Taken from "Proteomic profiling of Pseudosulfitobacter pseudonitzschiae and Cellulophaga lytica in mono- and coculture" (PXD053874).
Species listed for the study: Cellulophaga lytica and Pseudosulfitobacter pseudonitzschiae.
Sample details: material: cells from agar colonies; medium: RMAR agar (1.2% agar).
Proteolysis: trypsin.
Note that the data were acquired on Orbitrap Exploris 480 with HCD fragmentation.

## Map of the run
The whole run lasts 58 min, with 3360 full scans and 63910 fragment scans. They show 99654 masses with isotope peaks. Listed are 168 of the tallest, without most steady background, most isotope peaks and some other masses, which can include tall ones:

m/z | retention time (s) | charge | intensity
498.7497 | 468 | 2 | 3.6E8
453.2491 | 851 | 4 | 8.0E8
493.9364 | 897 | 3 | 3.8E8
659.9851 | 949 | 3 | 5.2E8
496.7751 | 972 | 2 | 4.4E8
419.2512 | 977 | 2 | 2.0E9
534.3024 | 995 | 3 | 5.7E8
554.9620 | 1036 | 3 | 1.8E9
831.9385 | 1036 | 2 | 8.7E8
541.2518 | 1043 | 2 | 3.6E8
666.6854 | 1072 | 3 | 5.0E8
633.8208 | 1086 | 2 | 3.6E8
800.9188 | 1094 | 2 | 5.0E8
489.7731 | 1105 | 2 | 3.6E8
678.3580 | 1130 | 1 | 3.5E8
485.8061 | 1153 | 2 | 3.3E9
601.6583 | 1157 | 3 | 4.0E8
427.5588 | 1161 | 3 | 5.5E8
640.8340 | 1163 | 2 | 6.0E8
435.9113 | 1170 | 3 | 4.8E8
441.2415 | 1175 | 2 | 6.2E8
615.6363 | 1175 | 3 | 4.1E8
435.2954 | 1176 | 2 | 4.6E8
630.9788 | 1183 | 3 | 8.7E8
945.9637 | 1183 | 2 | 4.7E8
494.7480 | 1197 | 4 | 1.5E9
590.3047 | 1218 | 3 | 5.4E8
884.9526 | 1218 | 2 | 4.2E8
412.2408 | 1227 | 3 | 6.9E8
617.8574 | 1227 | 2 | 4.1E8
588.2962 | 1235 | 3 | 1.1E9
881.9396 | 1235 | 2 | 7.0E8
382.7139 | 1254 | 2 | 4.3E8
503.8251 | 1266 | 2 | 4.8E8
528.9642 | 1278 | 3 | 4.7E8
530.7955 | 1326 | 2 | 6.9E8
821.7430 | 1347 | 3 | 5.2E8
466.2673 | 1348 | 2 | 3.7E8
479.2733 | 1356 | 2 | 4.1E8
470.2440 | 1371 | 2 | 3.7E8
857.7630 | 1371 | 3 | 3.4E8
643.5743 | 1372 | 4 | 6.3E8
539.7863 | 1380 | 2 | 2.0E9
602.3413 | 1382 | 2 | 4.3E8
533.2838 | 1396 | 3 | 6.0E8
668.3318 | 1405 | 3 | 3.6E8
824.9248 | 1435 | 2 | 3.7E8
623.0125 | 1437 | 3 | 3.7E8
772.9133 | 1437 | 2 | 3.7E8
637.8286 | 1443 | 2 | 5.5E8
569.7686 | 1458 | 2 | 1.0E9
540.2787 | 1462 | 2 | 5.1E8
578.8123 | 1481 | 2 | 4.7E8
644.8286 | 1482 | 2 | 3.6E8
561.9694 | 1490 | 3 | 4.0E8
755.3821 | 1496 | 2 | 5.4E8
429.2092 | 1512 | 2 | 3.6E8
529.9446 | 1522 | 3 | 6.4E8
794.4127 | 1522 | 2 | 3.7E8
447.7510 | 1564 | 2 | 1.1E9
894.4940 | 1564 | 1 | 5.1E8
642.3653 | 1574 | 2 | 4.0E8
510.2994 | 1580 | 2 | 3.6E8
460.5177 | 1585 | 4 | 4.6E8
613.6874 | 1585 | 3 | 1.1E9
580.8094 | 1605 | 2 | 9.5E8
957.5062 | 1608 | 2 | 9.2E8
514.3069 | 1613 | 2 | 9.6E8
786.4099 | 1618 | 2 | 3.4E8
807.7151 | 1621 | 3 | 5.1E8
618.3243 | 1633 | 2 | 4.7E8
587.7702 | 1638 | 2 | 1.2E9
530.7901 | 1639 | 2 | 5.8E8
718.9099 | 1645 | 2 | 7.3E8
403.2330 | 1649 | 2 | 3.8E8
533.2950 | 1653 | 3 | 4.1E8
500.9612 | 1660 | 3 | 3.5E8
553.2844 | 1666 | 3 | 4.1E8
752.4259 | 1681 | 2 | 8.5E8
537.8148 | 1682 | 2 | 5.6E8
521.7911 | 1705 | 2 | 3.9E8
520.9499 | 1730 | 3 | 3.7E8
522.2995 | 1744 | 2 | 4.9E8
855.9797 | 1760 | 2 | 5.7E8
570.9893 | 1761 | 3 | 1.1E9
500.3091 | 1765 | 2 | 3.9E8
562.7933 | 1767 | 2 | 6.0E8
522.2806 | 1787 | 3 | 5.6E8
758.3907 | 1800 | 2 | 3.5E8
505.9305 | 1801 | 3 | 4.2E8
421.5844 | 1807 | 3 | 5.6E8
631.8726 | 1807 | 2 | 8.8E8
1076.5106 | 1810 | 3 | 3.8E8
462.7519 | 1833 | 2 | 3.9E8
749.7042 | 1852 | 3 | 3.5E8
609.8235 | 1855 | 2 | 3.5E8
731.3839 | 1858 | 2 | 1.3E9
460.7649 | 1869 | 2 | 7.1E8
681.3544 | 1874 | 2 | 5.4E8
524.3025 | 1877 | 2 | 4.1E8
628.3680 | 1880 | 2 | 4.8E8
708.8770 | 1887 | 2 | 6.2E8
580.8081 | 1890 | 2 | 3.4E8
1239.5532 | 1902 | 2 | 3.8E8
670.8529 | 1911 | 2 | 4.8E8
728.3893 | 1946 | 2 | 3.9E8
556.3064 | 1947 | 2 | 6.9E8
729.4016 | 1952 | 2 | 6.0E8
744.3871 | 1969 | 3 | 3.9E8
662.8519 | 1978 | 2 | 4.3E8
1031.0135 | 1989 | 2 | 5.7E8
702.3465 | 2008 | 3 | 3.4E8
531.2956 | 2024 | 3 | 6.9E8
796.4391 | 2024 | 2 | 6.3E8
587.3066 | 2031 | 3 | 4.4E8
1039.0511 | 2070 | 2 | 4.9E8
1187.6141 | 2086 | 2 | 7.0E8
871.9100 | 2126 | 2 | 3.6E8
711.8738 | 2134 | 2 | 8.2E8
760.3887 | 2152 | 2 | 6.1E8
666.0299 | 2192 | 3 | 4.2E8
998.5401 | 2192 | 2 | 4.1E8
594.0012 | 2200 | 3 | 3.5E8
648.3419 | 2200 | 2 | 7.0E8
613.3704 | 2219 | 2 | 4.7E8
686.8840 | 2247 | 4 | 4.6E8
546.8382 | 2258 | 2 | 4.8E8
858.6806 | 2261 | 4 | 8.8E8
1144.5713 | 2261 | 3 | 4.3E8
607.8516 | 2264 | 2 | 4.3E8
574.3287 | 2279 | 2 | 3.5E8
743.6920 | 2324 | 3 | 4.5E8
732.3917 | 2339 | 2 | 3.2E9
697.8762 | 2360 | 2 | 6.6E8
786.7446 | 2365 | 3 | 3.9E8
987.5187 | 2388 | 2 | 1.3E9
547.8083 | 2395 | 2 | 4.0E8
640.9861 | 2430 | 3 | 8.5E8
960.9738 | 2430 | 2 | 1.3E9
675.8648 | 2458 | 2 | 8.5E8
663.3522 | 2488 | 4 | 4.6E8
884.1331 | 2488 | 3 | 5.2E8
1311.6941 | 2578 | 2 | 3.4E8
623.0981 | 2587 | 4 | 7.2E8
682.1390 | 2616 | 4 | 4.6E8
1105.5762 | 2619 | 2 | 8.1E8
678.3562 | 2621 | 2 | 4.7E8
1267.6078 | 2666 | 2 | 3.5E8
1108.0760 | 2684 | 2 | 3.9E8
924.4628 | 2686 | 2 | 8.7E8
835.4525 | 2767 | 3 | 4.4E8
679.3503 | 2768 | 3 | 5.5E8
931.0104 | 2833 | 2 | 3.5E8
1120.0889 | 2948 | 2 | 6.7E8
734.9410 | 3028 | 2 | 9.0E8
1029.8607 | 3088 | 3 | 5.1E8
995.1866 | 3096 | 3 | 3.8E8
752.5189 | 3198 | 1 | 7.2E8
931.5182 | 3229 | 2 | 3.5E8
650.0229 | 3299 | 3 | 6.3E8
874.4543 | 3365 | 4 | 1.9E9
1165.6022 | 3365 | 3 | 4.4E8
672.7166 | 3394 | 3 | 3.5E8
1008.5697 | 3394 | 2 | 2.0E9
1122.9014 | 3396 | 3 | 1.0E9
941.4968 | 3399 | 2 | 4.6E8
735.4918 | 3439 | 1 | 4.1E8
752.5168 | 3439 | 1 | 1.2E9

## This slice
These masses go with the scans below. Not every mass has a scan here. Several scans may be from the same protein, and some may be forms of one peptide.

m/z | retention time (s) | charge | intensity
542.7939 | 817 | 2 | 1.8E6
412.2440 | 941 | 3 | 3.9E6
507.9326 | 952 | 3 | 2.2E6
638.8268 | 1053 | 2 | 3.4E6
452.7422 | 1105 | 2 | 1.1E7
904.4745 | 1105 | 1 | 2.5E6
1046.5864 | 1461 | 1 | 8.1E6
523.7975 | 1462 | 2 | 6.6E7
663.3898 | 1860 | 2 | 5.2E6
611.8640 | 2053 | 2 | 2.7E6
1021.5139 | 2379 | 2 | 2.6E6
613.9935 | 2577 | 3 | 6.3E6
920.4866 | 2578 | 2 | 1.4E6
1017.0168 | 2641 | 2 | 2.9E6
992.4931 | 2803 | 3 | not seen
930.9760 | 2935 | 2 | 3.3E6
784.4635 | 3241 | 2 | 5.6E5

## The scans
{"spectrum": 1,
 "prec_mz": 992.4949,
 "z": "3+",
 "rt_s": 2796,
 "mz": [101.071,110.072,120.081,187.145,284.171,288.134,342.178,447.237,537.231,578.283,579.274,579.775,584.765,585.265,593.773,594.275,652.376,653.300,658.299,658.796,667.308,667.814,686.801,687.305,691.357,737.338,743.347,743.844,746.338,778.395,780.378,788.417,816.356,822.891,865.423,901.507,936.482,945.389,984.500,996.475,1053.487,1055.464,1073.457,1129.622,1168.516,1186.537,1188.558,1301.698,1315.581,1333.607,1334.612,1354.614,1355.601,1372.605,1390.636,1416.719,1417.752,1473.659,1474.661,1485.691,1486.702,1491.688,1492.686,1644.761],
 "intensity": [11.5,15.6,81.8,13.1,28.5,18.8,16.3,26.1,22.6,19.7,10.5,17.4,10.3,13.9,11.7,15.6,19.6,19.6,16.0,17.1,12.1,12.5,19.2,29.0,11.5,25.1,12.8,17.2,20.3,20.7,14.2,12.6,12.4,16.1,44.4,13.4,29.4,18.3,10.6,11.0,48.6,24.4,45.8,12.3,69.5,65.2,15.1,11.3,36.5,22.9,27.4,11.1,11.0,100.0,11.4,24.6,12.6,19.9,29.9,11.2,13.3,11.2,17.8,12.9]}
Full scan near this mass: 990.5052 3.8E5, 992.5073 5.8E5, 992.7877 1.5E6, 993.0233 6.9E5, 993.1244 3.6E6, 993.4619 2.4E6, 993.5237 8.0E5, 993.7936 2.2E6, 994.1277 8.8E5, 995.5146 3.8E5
Likeliest peptide: not identified

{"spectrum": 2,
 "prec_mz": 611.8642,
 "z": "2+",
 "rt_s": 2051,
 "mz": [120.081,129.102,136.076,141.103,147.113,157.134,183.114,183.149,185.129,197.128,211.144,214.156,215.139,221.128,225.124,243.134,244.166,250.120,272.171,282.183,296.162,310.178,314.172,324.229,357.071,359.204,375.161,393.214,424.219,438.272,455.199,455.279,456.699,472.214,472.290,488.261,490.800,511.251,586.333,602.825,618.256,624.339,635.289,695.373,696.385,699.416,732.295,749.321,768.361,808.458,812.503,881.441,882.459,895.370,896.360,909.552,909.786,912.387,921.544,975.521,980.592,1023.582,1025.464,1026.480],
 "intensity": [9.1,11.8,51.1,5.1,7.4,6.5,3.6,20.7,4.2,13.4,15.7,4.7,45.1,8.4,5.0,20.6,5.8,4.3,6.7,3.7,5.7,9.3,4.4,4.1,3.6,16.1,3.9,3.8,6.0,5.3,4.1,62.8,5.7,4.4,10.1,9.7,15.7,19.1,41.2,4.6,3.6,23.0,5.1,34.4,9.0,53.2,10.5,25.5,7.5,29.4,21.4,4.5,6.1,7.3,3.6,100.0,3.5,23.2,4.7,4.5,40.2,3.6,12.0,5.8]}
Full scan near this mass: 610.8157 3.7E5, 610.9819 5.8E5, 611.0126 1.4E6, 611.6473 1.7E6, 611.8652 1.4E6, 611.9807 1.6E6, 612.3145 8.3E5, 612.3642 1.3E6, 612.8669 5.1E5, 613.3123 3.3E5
Likeliest peptide: EIAPLLNISPR (high)
Source protein: Two component regulator three Y domain-containing protein (Celly_3254, F0RF55)
Annotation: 272.171 is y2, 359.204 is y3, 472.290 is y4, 586.333 is y5, 699.416 is y6, 812.503 is y7, 909.552 is y8, 455.279 is y8(2+), 980.592 is y9, 490.800 is y9(2+), 243.134 is b2, 314.172 is b3, 225.124 is b2-18, 296.162 is b3-18, 393.214 is b4-18, 215.139 is a2, 157.134 is int. IA-28, 183.149 is int. PL-28, 185.129 is int. IA, 211.144 is int. PL, 282.183 is int. IAP, 324.229 is int. PLL, 438.272 is int. PLLN

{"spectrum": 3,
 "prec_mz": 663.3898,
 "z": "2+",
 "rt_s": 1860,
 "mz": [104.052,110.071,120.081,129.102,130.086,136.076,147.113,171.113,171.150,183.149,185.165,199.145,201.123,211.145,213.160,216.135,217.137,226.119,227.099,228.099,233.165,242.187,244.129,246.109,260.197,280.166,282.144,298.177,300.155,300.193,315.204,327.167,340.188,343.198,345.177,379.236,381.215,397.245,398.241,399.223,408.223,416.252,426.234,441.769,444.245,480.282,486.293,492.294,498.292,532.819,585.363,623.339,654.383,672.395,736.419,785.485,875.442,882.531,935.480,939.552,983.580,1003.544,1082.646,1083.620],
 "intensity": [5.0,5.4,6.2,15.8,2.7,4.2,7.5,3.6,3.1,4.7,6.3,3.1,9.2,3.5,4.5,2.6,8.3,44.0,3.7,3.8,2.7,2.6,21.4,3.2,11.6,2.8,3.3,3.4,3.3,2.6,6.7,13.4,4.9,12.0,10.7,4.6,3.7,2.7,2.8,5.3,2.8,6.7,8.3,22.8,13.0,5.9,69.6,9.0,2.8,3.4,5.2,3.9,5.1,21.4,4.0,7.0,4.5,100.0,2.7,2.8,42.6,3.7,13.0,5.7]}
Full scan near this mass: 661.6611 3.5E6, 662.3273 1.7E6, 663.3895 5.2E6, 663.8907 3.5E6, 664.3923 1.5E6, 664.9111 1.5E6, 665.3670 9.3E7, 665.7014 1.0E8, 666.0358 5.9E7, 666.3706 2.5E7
Likeliest peptide: GSVVTPISVPEIK (high)
Source protein: Phospho-N-acetylmuramoyl-pentapeptide-transferase (mraY, F0RDT0)
Annotation: 147.113 is y1, 260.197 is y2, 486.293 is y4, 585.363 is y5, 672.395 is y6, 785.485 is y7, 882.531 is y8, 441.769 is y8(2+), 983.580 is y9, 492.294 is y9(2+), 1082.646 is y10, 244.129 is b3, 343.198 is b4, 444.245 is b5, 654.383 is b7, 129.102 is y1-18, 130.086 is y1-17, 242.187 is y2-18, 532.819 is y10-18(2+), 226.119 is b3-18, 426.234 is b5-18, 216.135 is a3, 315.204 is a4, 416.252 is a5, 171.150 is int. VV-28, 183.149 is int. PI-28, 199.145 is int. VV, 201.123 is int. VT, 211.145 is int. PI, 280.166 is int. VTP-18, 298.177 is int. VTP, 300.193 is int. VVT, 340.188 is int. PEI, 397.245 is int. VVTP, 399.223 is int. TPIS, 623.339 is int. PISVPE

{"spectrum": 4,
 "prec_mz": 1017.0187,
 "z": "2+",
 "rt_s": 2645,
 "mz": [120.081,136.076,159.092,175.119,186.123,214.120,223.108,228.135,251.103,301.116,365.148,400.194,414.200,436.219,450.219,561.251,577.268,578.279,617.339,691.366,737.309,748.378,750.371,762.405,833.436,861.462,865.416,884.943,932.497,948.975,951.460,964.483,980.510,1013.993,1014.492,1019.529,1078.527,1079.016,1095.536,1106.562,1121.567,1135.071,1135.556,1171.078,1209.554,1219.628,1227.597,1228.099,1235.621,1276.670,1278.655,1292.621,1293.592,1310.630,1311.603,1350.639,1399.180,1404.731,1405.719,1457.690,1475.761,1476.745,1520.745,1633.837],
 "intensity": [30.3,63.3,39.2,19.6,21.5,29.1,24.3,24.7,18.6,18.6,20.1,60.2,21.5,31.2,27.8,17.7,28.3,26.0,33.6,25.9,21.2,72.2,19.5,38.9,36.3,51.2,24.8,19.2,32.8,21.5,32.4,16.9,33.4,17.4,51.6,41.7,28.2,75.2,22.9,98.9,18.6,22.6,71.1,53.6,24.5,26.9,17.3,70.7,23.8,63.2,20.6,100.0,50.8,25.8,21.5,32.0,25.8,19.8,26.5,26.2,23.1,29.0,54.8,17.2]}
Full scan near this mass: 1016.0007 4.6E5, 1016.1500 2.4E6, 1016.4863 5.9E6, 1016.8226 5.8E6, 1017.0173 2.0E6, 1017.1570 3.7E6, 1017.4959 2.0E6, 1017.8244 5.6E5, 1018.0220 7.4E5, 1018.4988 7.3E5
Likeliest peptide: NVWLGLDNGINFINNSSR (high)
Source protein: Two component regulator three Y domain-containing protein (Celly_3254, F0RF55)
Annotation: 175.119 is y1, 577.268 is y5, 951.460 is y8, 1121.567 is y10, 1235.621 is y11, 1350.639 is y12, 1520.745 is y14, 1633.837 is y15, 214.120 is b2, 400.194 is b3, 186.123 is a2, 120.081 is imm F, 159.092 is imm W

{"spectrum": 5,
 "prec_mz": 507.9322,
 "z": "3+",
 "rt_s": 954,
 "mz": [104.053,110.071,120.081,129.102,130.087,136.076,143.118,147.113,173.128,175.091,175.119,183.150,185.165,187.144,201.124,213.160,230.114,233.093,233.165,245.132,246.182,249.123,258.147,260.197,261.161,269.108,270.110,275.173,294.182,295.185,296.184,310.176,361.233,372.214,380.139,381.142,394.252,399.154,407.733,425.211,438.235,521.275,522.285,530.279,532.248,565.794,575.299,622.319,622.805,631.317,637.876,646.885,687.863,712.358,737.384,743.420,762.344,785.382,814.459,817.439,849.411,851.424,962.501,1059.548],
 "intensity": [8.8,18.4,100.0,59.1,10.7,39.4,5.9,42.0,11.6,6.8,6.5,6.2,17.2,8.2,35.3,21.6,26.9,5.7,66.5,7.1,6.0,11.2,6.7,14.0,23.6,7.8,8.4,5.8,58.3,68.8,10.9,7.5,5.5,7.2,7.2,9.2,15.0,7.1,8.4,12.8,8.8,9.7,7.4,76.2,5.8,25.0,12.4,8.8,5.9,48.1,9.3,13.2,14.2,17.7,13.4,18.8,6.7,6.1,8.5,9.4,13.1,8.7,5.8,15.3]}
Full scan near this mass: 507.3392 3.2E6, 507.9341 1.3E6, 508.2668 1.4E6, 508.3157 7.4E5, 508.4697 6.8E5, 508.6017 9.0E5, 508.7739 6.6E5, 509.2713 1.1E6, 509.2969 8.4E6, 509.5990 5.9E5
Likeliest peptide: FLMAPLHHHYQK (high)
Source protein: Phospho-N-acetylmuramoyl-pentapeptide-transferase (mraY, F0RDT0)
Annotation: 147.113 is y1, 275.173 is y2, 438.235 is y3, 575.299 is y4, 712.358 is y5, 849.411 is y6, 425.211 is y6(2+), 962.501 is y7, 1059.548 is y8, 530.279 is y8(2+), 565.794 is y9(2+), 631.317 is y10(2+), 687.863 is y11(2+), 261.161 is b2, 129.102 is y1-18, 130.087 is y1-17, 258.147 is y2-17, 622.805 is y10-17(2+), 233.165 is a2, 245.132 is int. LM, 622.319 is int. PLHHH, 785.382 is int. PLHHHY, 104.053 is imm M, 110.071 is imm H, 120.081 is imm F, 136.076 is imm Y

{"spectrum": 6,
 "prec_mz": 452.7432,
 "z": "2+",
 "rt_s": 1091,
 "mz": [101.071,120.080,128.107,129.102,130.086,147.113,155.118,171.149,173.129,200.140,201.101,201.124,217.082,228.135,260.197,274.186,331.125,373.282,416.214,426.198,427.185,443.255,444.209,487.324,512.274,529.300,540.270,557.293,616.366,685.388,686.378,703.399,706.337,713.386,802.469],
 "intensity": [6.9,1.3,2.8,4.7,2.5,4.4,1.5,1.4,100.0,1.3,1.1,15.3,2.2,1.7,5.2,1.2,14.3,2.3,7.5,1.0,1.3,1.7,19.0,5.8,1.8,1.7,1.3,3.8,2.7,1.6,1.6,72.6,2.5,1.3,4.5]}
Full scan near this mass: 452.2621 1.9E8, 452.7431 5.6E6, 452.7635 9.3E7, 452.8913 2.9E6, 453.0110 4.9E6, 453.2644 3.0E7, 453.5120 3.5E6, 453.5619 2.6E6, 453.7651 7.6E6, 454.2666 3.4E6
Likeliest peptide: EGSGSNIIK (fairly high)
Source protein: Two component regulator three Y domain-containing protein (Celly_3254, F0RF55)
Annotation: 147.113 is y1, 260.197 is y2, 373.282 is y3, 487.324 is y4, 331.125 is b4, 129.102 is y1-18, 130.086 is y1-17

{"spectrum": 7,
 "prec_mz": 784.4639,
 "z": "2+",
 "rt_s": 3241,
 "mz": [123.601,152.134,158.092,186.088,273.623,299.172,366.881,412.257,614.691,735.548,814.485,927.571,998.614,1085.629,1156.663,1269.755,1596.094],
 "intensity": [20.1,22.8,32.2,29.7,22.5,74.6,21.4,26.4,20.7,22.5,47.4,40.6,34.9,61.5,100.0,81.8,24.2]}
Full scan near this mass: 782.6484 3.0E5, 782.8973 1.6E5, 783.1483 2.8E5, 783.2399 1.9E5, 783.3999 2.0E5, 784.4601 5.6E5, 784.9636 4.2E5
Likeliest peptide: NAILASALGDILQLR (high)
Source protein: Peptidase M16 domain protein (Celly_2587, F0RIR0)
Annotation: 814.485 is y7, 927.571 is y8, 998.614 is y9, 1085.629 is y10, 1156.663 is y11, 1269.755 is y12, 186.088 is b2, 299.172 is b3, 412.257 is b4, 158.092 is a2

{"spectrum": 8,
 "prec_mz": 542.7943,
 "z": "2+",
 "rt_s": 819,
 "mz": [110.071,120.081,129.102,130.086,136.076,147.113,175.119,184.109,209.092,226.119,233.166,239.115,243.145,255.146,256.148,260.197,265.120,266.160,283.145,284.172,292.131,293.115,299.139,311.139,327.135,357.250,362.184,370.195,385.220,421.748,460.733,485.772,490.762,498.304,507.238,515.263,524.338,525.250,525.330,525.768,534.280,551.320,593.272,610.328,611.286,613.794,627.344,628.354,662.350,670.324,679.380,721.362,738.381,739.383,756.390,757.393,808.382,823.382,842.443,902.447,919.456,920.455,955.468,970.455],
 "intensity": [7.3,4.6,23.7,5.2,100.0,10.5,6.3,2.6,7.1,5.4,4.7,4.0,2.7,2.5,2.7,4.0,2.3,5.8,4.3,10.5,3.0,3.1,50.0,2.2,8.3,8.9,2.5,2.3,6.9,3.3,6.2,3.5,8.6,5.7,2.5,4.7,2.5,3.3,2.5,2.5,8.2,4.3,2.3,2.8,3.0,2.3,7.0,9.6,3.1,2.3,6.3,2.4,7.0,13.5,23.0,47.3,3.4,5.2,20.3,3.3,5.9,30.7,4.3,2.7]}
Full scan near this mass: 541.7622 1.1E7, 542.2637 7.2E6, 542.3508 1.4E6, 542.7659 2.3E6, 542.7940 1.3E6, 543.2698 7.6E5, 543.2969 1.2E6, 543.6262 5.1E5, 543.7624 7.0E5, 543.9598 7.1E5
Likeliest peptide: NKYQYQLK (high)
Source protein: Two component regulator three Y domain-containing protein (Celly_3254, F0RF55)
Annotation: 147.113 is y1, 260.197 is y2, 551.320 is y4, 679.380 is y5, 842.443 is y6, 485.772 is y7(2+), 243.145 is b2, 129.102 is y1-18, 130.086 is y1-17, 662.350 is y5-17, 226.119 is b2-17, 920.455 is b7-18, 460.733 is b7-18(2+), 534.280 is parent-17(2+), 136.076 is imm Y
Likely interfering peptide: YYEELTHK/2 at m/z 541.76, with 284.172 is y2, 327.135 is b2, 385.220 is y3, 498.304 is y4, 627.344 is y5, 756.390 is y6, 919.456 is y7

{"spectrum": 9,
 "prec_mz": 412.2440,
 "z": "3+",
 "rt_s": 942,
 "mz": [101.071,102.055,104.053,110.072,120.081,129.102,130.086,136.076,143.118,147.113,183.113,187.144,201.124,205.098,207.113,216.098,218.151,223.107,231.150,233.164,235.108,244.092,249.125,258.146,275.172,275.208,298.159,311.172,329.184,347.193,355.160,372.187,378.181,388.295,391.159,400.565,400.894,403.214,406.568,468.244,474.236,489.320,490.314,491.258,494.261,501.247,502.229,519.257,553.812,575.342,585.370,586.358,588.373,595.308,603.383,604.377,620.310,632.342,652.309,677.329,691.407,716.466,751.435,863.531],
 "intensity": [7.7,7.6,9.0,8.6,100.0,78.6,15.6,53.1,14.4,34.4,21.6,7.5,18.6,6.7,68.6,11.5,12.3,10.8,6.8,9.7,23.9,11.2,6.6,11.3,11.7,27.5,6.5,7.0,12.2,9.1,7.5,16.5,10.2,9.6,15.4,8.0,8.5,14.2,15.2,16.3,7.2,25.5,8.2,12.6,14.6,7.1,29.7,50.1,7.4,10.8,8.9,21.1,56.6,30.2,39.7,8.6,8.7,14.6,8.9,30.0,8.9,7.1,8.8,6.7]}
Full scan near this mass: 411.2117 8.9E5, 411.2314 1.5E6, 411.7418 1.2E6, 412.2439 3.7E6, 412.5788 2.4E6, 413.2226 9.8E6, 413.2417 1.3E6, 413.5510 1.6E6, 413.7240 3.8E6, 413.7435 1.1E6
Likeliest peptide: KNEFLNTIKK (high)
Source protein: Two component regulator three Y domain-containing protein (Celly_3254, F0RF55)
Annotation: 147.113 is y1, 275.208 is y2, 388.295 is y3, 603.383 is y5, 716.466 is y6, 863.531 is y7, 553.812 is y9(2+), 372.187 is b3, 519.257 is b4, 632.342 is b5, 129.102 is y1-18, 130.086 is y1-17, 585.370 is y5-18, 586.358 is y5-17, 355.160 is b3-17, 501.247 is b4-18, 502.229 is b4-17, 491.258 is a4, 406.568 is parent-17(3+), 311.172 is int. LNT-18, 329.184 is int. LNT, 391.159 is int. NEF, 102.055 is imm E, 120.081 is imm F

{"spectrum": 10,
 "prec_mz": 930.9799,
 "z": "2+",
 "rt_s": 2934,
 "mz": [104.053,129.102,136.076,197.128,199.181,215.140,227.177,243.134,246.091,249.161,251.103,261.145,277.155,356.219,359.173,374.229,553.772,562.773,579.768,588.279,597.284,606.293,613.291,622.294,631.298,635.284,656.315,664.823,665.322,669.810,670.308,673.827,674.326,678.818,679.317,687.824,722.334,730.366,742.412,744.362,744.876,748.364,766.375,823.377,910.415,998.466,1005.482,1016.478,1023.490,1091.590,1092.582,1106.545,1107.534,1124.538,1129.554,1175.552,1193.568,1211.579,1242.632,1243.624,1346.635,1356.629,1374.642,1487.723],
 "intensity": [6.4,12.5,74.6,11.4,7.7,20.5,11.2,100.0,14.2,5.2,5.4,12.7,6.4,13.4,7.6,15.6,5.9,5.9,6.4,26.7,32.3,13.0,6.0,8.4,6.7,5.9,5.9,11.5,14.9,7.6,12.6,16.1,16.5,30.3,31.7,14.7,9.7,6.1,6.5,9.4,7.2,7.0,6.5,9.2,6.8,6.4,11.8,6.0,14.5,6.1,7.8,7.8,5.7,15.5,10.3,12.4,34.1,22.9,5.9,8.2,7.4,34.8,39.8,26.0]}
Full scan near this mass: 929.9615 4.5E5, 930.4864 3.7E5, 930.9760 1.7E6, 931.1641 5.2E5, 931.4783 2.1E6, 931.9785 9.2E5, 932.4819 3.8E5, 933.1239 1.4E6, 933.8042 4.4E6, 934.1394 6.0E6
Likeliest peptide: MNLPHETSLTSYILEL (high)
Source protein: Two component regulator three Y domain-containing protein (Celly_3254, F0RF55)
Annotation: 261.145 is y2, 374.229 is y3, 246.091 is b2, 359.173 is b3, 722.334 is b6, 823.377 is b7, 910.415 is b8, 1023.490 is b9, 1124.538 is b10, 562.773 is b10(2+), 1211.579 is b11, 606.293 is b11(2+), 1374.642 is b12, 687.824 is b12(2+), 1487.723 is b13, 744.362 is b13(2+), 243.134 is y2-18, 356.219 is y3-18, 1005.482 is b9-18, 1106.545 is b10-18, 1107.534 is b10-17, 553.772 is b10-18(2+), 1193.568 is b11-18, 597.284 is b11-18(2+), 1356.629 is b12-18, 678.818 is b12-18(2+), 679.317 is b12-17(2+), 1346.635 is a12, 197.128 is int. LT-18, 199.181 is int. IL-28, 215.140 is int. LT, 227.177 is int. IL, 249.161 is int. YI-28, 251.103 is int. SY, 277.155 is int. YI, 665.322 is int. PHETSL, 104.053 is imm M, 136.076 is imm Y

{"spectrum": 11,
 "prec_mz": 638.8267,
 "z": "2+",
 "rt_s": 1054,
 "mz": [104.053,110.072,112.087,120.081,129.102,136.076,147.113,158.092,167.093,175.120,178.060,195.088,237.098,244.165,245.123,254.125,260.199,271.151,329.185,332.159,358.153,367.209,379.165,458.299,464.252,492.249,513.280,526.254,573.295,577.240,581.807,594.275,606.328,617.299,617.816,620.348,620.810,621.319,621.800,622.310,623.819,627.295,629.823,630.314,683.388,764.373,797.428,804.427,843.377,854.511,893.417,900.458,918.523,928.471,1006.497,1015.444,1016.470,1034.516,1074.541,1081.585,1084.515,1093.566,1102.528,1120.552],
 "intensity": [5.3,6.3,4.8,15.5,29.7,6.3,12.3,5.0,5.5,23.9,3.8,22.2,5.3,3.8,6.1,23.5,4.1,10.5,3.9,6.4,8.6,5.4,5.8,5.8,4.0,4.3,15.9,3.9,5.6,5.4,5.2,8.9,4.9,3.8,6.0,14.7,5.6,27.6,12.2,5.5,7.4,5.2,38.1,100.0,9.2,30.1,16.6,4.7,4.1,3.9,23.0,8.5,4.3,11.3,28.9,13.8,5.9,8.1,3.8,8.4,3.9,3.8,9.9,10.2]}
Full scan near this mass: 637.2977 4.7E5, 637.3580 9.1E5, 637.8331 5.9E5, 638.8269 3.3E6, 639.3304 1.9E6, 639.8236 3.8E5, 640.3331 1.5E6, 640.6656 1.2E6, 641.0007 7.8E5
Likeliest peptide: NRLEGLNMSSR (high)
Source protein: Two component regulator three Y domain-containing protein (Celly_3254, F0RF55)
Annotation: 175.120 is y1, 594.275 is y5, 764.373 is y7, 893.417 is y8, 1006.497 is y9, 581.807 is y10(2+), 271.151 is b2, 513.280 is b4, 683.388 is b6, 797.428 is b7, 928.471 is b8, 1102.528 is b10, 158.092 is y1-17, 245.123 is y2-17, 332.159 is y3-17, 577.240 is y5-17, 573.295 is y10-17(2+), 254.125 is b2-17, 367.209 is b3-17, 1084.515 is b10-18, 1074.541 is a10, 629.823 is parent-18(2+), 630.314 is parent-17(2+), 104.053 is imm M, 112.087 is imm R-17

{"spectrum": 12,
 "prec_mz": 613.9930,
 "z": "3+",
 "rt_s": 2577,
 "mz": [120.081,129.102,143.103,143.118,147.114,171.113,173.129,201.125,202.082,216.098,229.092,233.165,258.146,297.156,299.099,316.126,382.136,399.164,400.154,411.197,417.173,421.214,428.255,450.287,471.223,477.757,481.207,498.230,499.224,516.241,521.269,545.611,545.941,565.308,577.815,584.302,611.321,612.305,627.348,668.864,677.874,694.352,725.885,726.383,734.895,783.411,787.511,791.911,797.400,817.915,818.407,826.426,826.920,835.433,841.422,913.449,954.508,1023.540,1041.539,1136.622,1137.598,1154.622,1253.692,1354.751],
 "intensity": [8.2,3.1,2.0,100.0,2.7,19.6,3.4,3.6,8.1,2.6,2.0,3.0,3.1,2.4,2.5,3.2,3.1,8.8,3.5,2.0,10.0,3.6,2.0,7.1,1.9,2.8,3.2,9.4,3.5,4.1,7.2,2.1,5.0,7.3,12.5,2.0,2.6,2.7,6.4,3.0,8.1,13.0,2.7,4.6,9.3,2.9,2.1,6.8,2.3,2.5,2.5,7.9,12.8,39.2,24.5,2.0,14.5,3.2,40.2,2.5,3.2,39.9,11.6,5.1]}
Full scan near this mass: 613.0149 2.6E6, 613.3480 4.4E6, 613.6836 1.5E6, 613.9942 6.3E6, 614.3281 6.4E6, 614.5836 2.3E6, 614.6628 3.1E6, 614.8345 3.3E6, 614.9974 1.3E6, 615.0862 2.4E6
Likeliest peptide: GISNNTVLSLFEDRFK (high)
Source protein: Two component regulator three Y domain-containing protein (Celly_3254, F0RF55)
Annotation: 147.114 is y1, 450.287 is y3, 565.308 is y4, 694.352 is y5, 841.422 is y6, 421.214 is y6(2+), 954.508 is y7, 477.757 is y7(2+), 1041.539 is y8, 521.269 is y8(2+), 1154.622 is y9, 577.815 is y9(2+), 1253.692 is y10, 627.348 is y10(2+), 1354.751 is y11, 677.874 is y11(2+), 734.895 is y12(2+), 791.911 is y13(2+), 835.433 is y14(2+), 171.113 is b2, 258.146 is b3, 129.102 is y1-18, 1136.622 is y9-18, 1137.598 is y9-17, 668.864 is y11-18(2+), 725.885 is y12-18(2+), 726.383 is y12-17(2+), 783.411 is y13-17(2+), 826.426 is y14-18(2+), 826.920 is y14-17(2+), 143.118 is a2, 173.129 is int. IS-28, 201.125 is int. IS, 202.082 is int. SN, 216.098 is int. NT, 229.092 is int. NN, 316.126 is int. SNN, 417.173 is int. SNNT, 120.081 is imm F

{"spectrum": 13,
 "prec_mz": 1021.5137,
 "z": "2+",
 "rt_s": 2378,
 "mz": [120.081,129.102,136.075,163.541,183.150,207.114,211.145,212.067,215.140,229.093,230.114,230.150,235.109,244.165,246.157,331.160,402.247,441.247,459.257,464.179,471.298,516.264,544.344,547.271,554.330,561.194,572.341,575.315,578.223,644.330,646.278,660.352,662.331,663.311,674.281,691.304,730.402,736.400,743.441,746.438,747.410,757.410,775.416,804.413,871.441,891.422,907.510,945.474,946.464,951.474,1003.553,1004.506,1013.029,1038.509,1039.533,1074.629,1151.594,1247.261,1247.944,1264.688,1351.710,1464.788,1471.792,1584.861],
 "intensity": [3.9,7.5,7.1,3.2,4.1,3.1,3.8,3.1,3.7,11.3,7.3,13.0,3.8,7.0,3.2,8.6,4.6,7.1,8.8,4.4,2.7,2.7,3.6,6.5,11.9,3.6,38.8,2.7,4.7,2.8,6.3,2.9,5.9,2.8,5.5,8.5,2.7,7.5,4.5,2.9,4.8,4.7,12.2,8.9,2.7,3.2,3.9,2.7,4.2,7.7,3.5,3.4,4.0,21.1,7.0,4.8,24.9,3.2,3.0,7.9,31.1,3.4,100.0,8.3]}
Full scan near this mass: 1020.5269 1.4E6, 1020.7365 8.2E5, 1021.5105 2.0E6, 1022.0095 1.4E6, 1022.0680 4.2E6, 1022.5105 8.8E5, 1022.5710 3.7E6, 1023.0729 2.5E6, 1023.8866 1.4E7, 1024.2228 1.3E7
Likeliest peptide: YANDNISILSFGSISSEPK (high)
Source protein: Two component regulator three Y domain-containing protein (Celly_3254, F0RF55)
Annotation: 244.165 is y2, 547.271 is y5, 660.352 is y6, 804.413 is y8, 951.474 is y9, 1038.509 is y10, 1151.594 is y11, 1264.688 is y12, 1351.710 is y13, 1464.788 is y14, 235.109 is b2, 464.179 is b4, 578.223 is b5, 691.304 is b6, 891.422 is b8, 1004.506 is b9, 129.102 is y1-18, 561.194 is b5-17, 674.281 is b6-17, 207.114 is a2, 663.311 is a6, 120.081 is imm F, 136.075 is imm Y
Likely interfering peptide: TQTKIPGQDAFIILDNIR/2 at m/z 1022.07, with 230.114 is b2, 331.160 is b3, 402.247 is y3, 459.257 is b4, 572.341 is b5, 743.441 is y6, 1074.629 is y9, 1471.792 is y13

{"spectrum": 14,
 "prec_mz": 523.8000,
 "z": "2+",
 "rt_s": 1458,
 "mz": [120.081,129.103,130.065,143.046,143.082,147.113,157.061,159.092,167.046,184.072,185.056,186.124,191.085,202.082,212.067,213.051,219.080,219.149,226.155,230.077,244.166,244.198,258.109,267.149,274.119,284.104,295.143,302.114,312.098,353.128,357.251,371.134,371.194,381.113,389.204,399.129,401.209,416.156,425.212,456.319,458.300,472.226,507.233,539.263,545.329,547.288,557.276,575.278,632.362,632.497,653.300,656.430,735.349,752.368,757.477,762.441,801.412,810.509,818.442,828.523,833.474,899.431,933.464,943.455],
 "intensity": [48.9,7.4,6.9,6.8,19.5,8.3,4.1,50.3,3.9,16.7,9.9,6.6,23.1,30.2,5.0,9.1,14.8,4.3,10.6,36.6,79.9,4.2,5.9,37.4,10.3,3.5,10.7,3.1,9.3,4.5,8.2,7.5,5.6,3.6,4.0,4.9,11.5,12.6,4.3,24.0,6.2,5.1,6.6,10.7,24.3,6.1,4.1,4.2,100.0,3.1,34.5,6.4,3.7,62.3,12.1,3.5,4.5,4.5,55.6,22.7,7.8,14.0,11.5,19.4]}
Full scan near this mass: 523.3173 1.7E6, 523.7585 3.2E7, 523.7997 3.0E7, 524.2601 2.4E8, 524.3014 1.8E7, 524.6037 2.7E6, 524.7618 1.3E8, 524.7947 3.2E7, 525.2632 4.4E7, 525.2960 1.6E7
Likeliest peptide: SMATTVPLVK (fairly high)
Source protein: Phospho-N-acetylmuramoyl-pentapeptide-transferase (mraY, F0RDT0)
Annotation: 147.113 is y1, 456.319 is y4, 656.430 is y6, 757.477 is y7, 828.523 is y8, 219.080 is b2, 801.412 is b8, 129.103 is y1-18, 810.509 is y8-18, 191.085 is a2
Likely interfering peptide: NDWSSTLPK/2 at m/z 524.26, with 230.077 is b2, 244.166 is y2, 357.251 is y3, 416.156 is b3, 458.300 is y4, 545.329 is y5, 632.362 is y6, 818.442 is y7, 933.464 is y8

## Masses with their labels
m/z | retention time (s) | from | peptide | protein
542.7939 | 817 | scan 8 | NKYQYQLK | Two component regulator three Y domain-containing protein (F0RF55)
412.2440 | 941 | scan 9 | KNEFLNTIKK | Two component regulator three Y domain-containing protein (F0RF55)
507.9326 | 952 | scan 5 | FLMAPLHHHYQK | mraY
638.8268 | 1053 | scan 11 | NRLEGLNMSSR | Two component regulator three Y domain-containing protein (F0RF55)
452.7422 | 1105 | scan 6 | EGSGSNIIK | Two component regulator three Y domain-containing protein (F0RF55)
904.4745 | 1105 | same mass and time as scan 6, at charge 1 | EGSGSNIIK | Two component regulator three Y domain-containing protein (F0RF55)
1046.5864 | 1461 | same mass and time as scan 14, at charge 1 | SMATTVPLVK | mraY
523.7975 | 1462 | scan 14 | SMATTVPLVK | mraY
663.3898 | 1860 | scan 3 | GSVVTPISVPEIK | mraY
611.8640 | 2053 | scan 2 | EIAPLLNISPR | Two component regulator three Y domain-containing protein (F0RF55)
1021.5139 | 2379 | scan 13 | YANDNISILSFGSISSEPK | Two component regulator three Y domain-containing protein (F0RF55)
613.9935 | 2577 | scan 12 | GISNNTVLSLFEDRFK | Two component regulator three Y domain-containing protein (F0RF55)
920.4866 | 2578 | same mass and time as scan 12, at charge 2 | GISNNTVLSLFEDRFK | Two component regulator three Y domain-containing protein (F0RF55)
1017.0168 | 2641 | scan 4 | NVWLGLDNGINFINNSSR | Two component regulator three Y domain-containing protein (F0RF55)
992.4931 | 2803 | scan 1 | unknown | -
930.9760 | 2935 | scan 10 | MNLPHETSLTSYILEL | Two component regulator three Y domain-containing protein (F0RF55)
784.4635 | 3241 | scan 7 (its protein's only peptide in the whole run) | NAILASALGDILQLR | Peptidase M16 domain protein (F0RIR0) (rests on one peptide)

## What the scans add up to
- Scans 2, 4, 6, 8, 9, 10, 11, 12 and 13: 9 peptides of Two component regulator three Y domain-containing protein (Celly_3254, F0RF55). These scans cover residues 283-316, 440-450, 491-499, 552-570, 669-676, 807-816, 888-898 and 911-926 of its 926 residues.
- Scans 3, 5 and 14: 3 peptides of Phospho-N-acetylmuramoyl-pentapeptide-transferase (mraY, F0RDT0). These scans cover residues 170-192 and 366-377 of its 407 residues.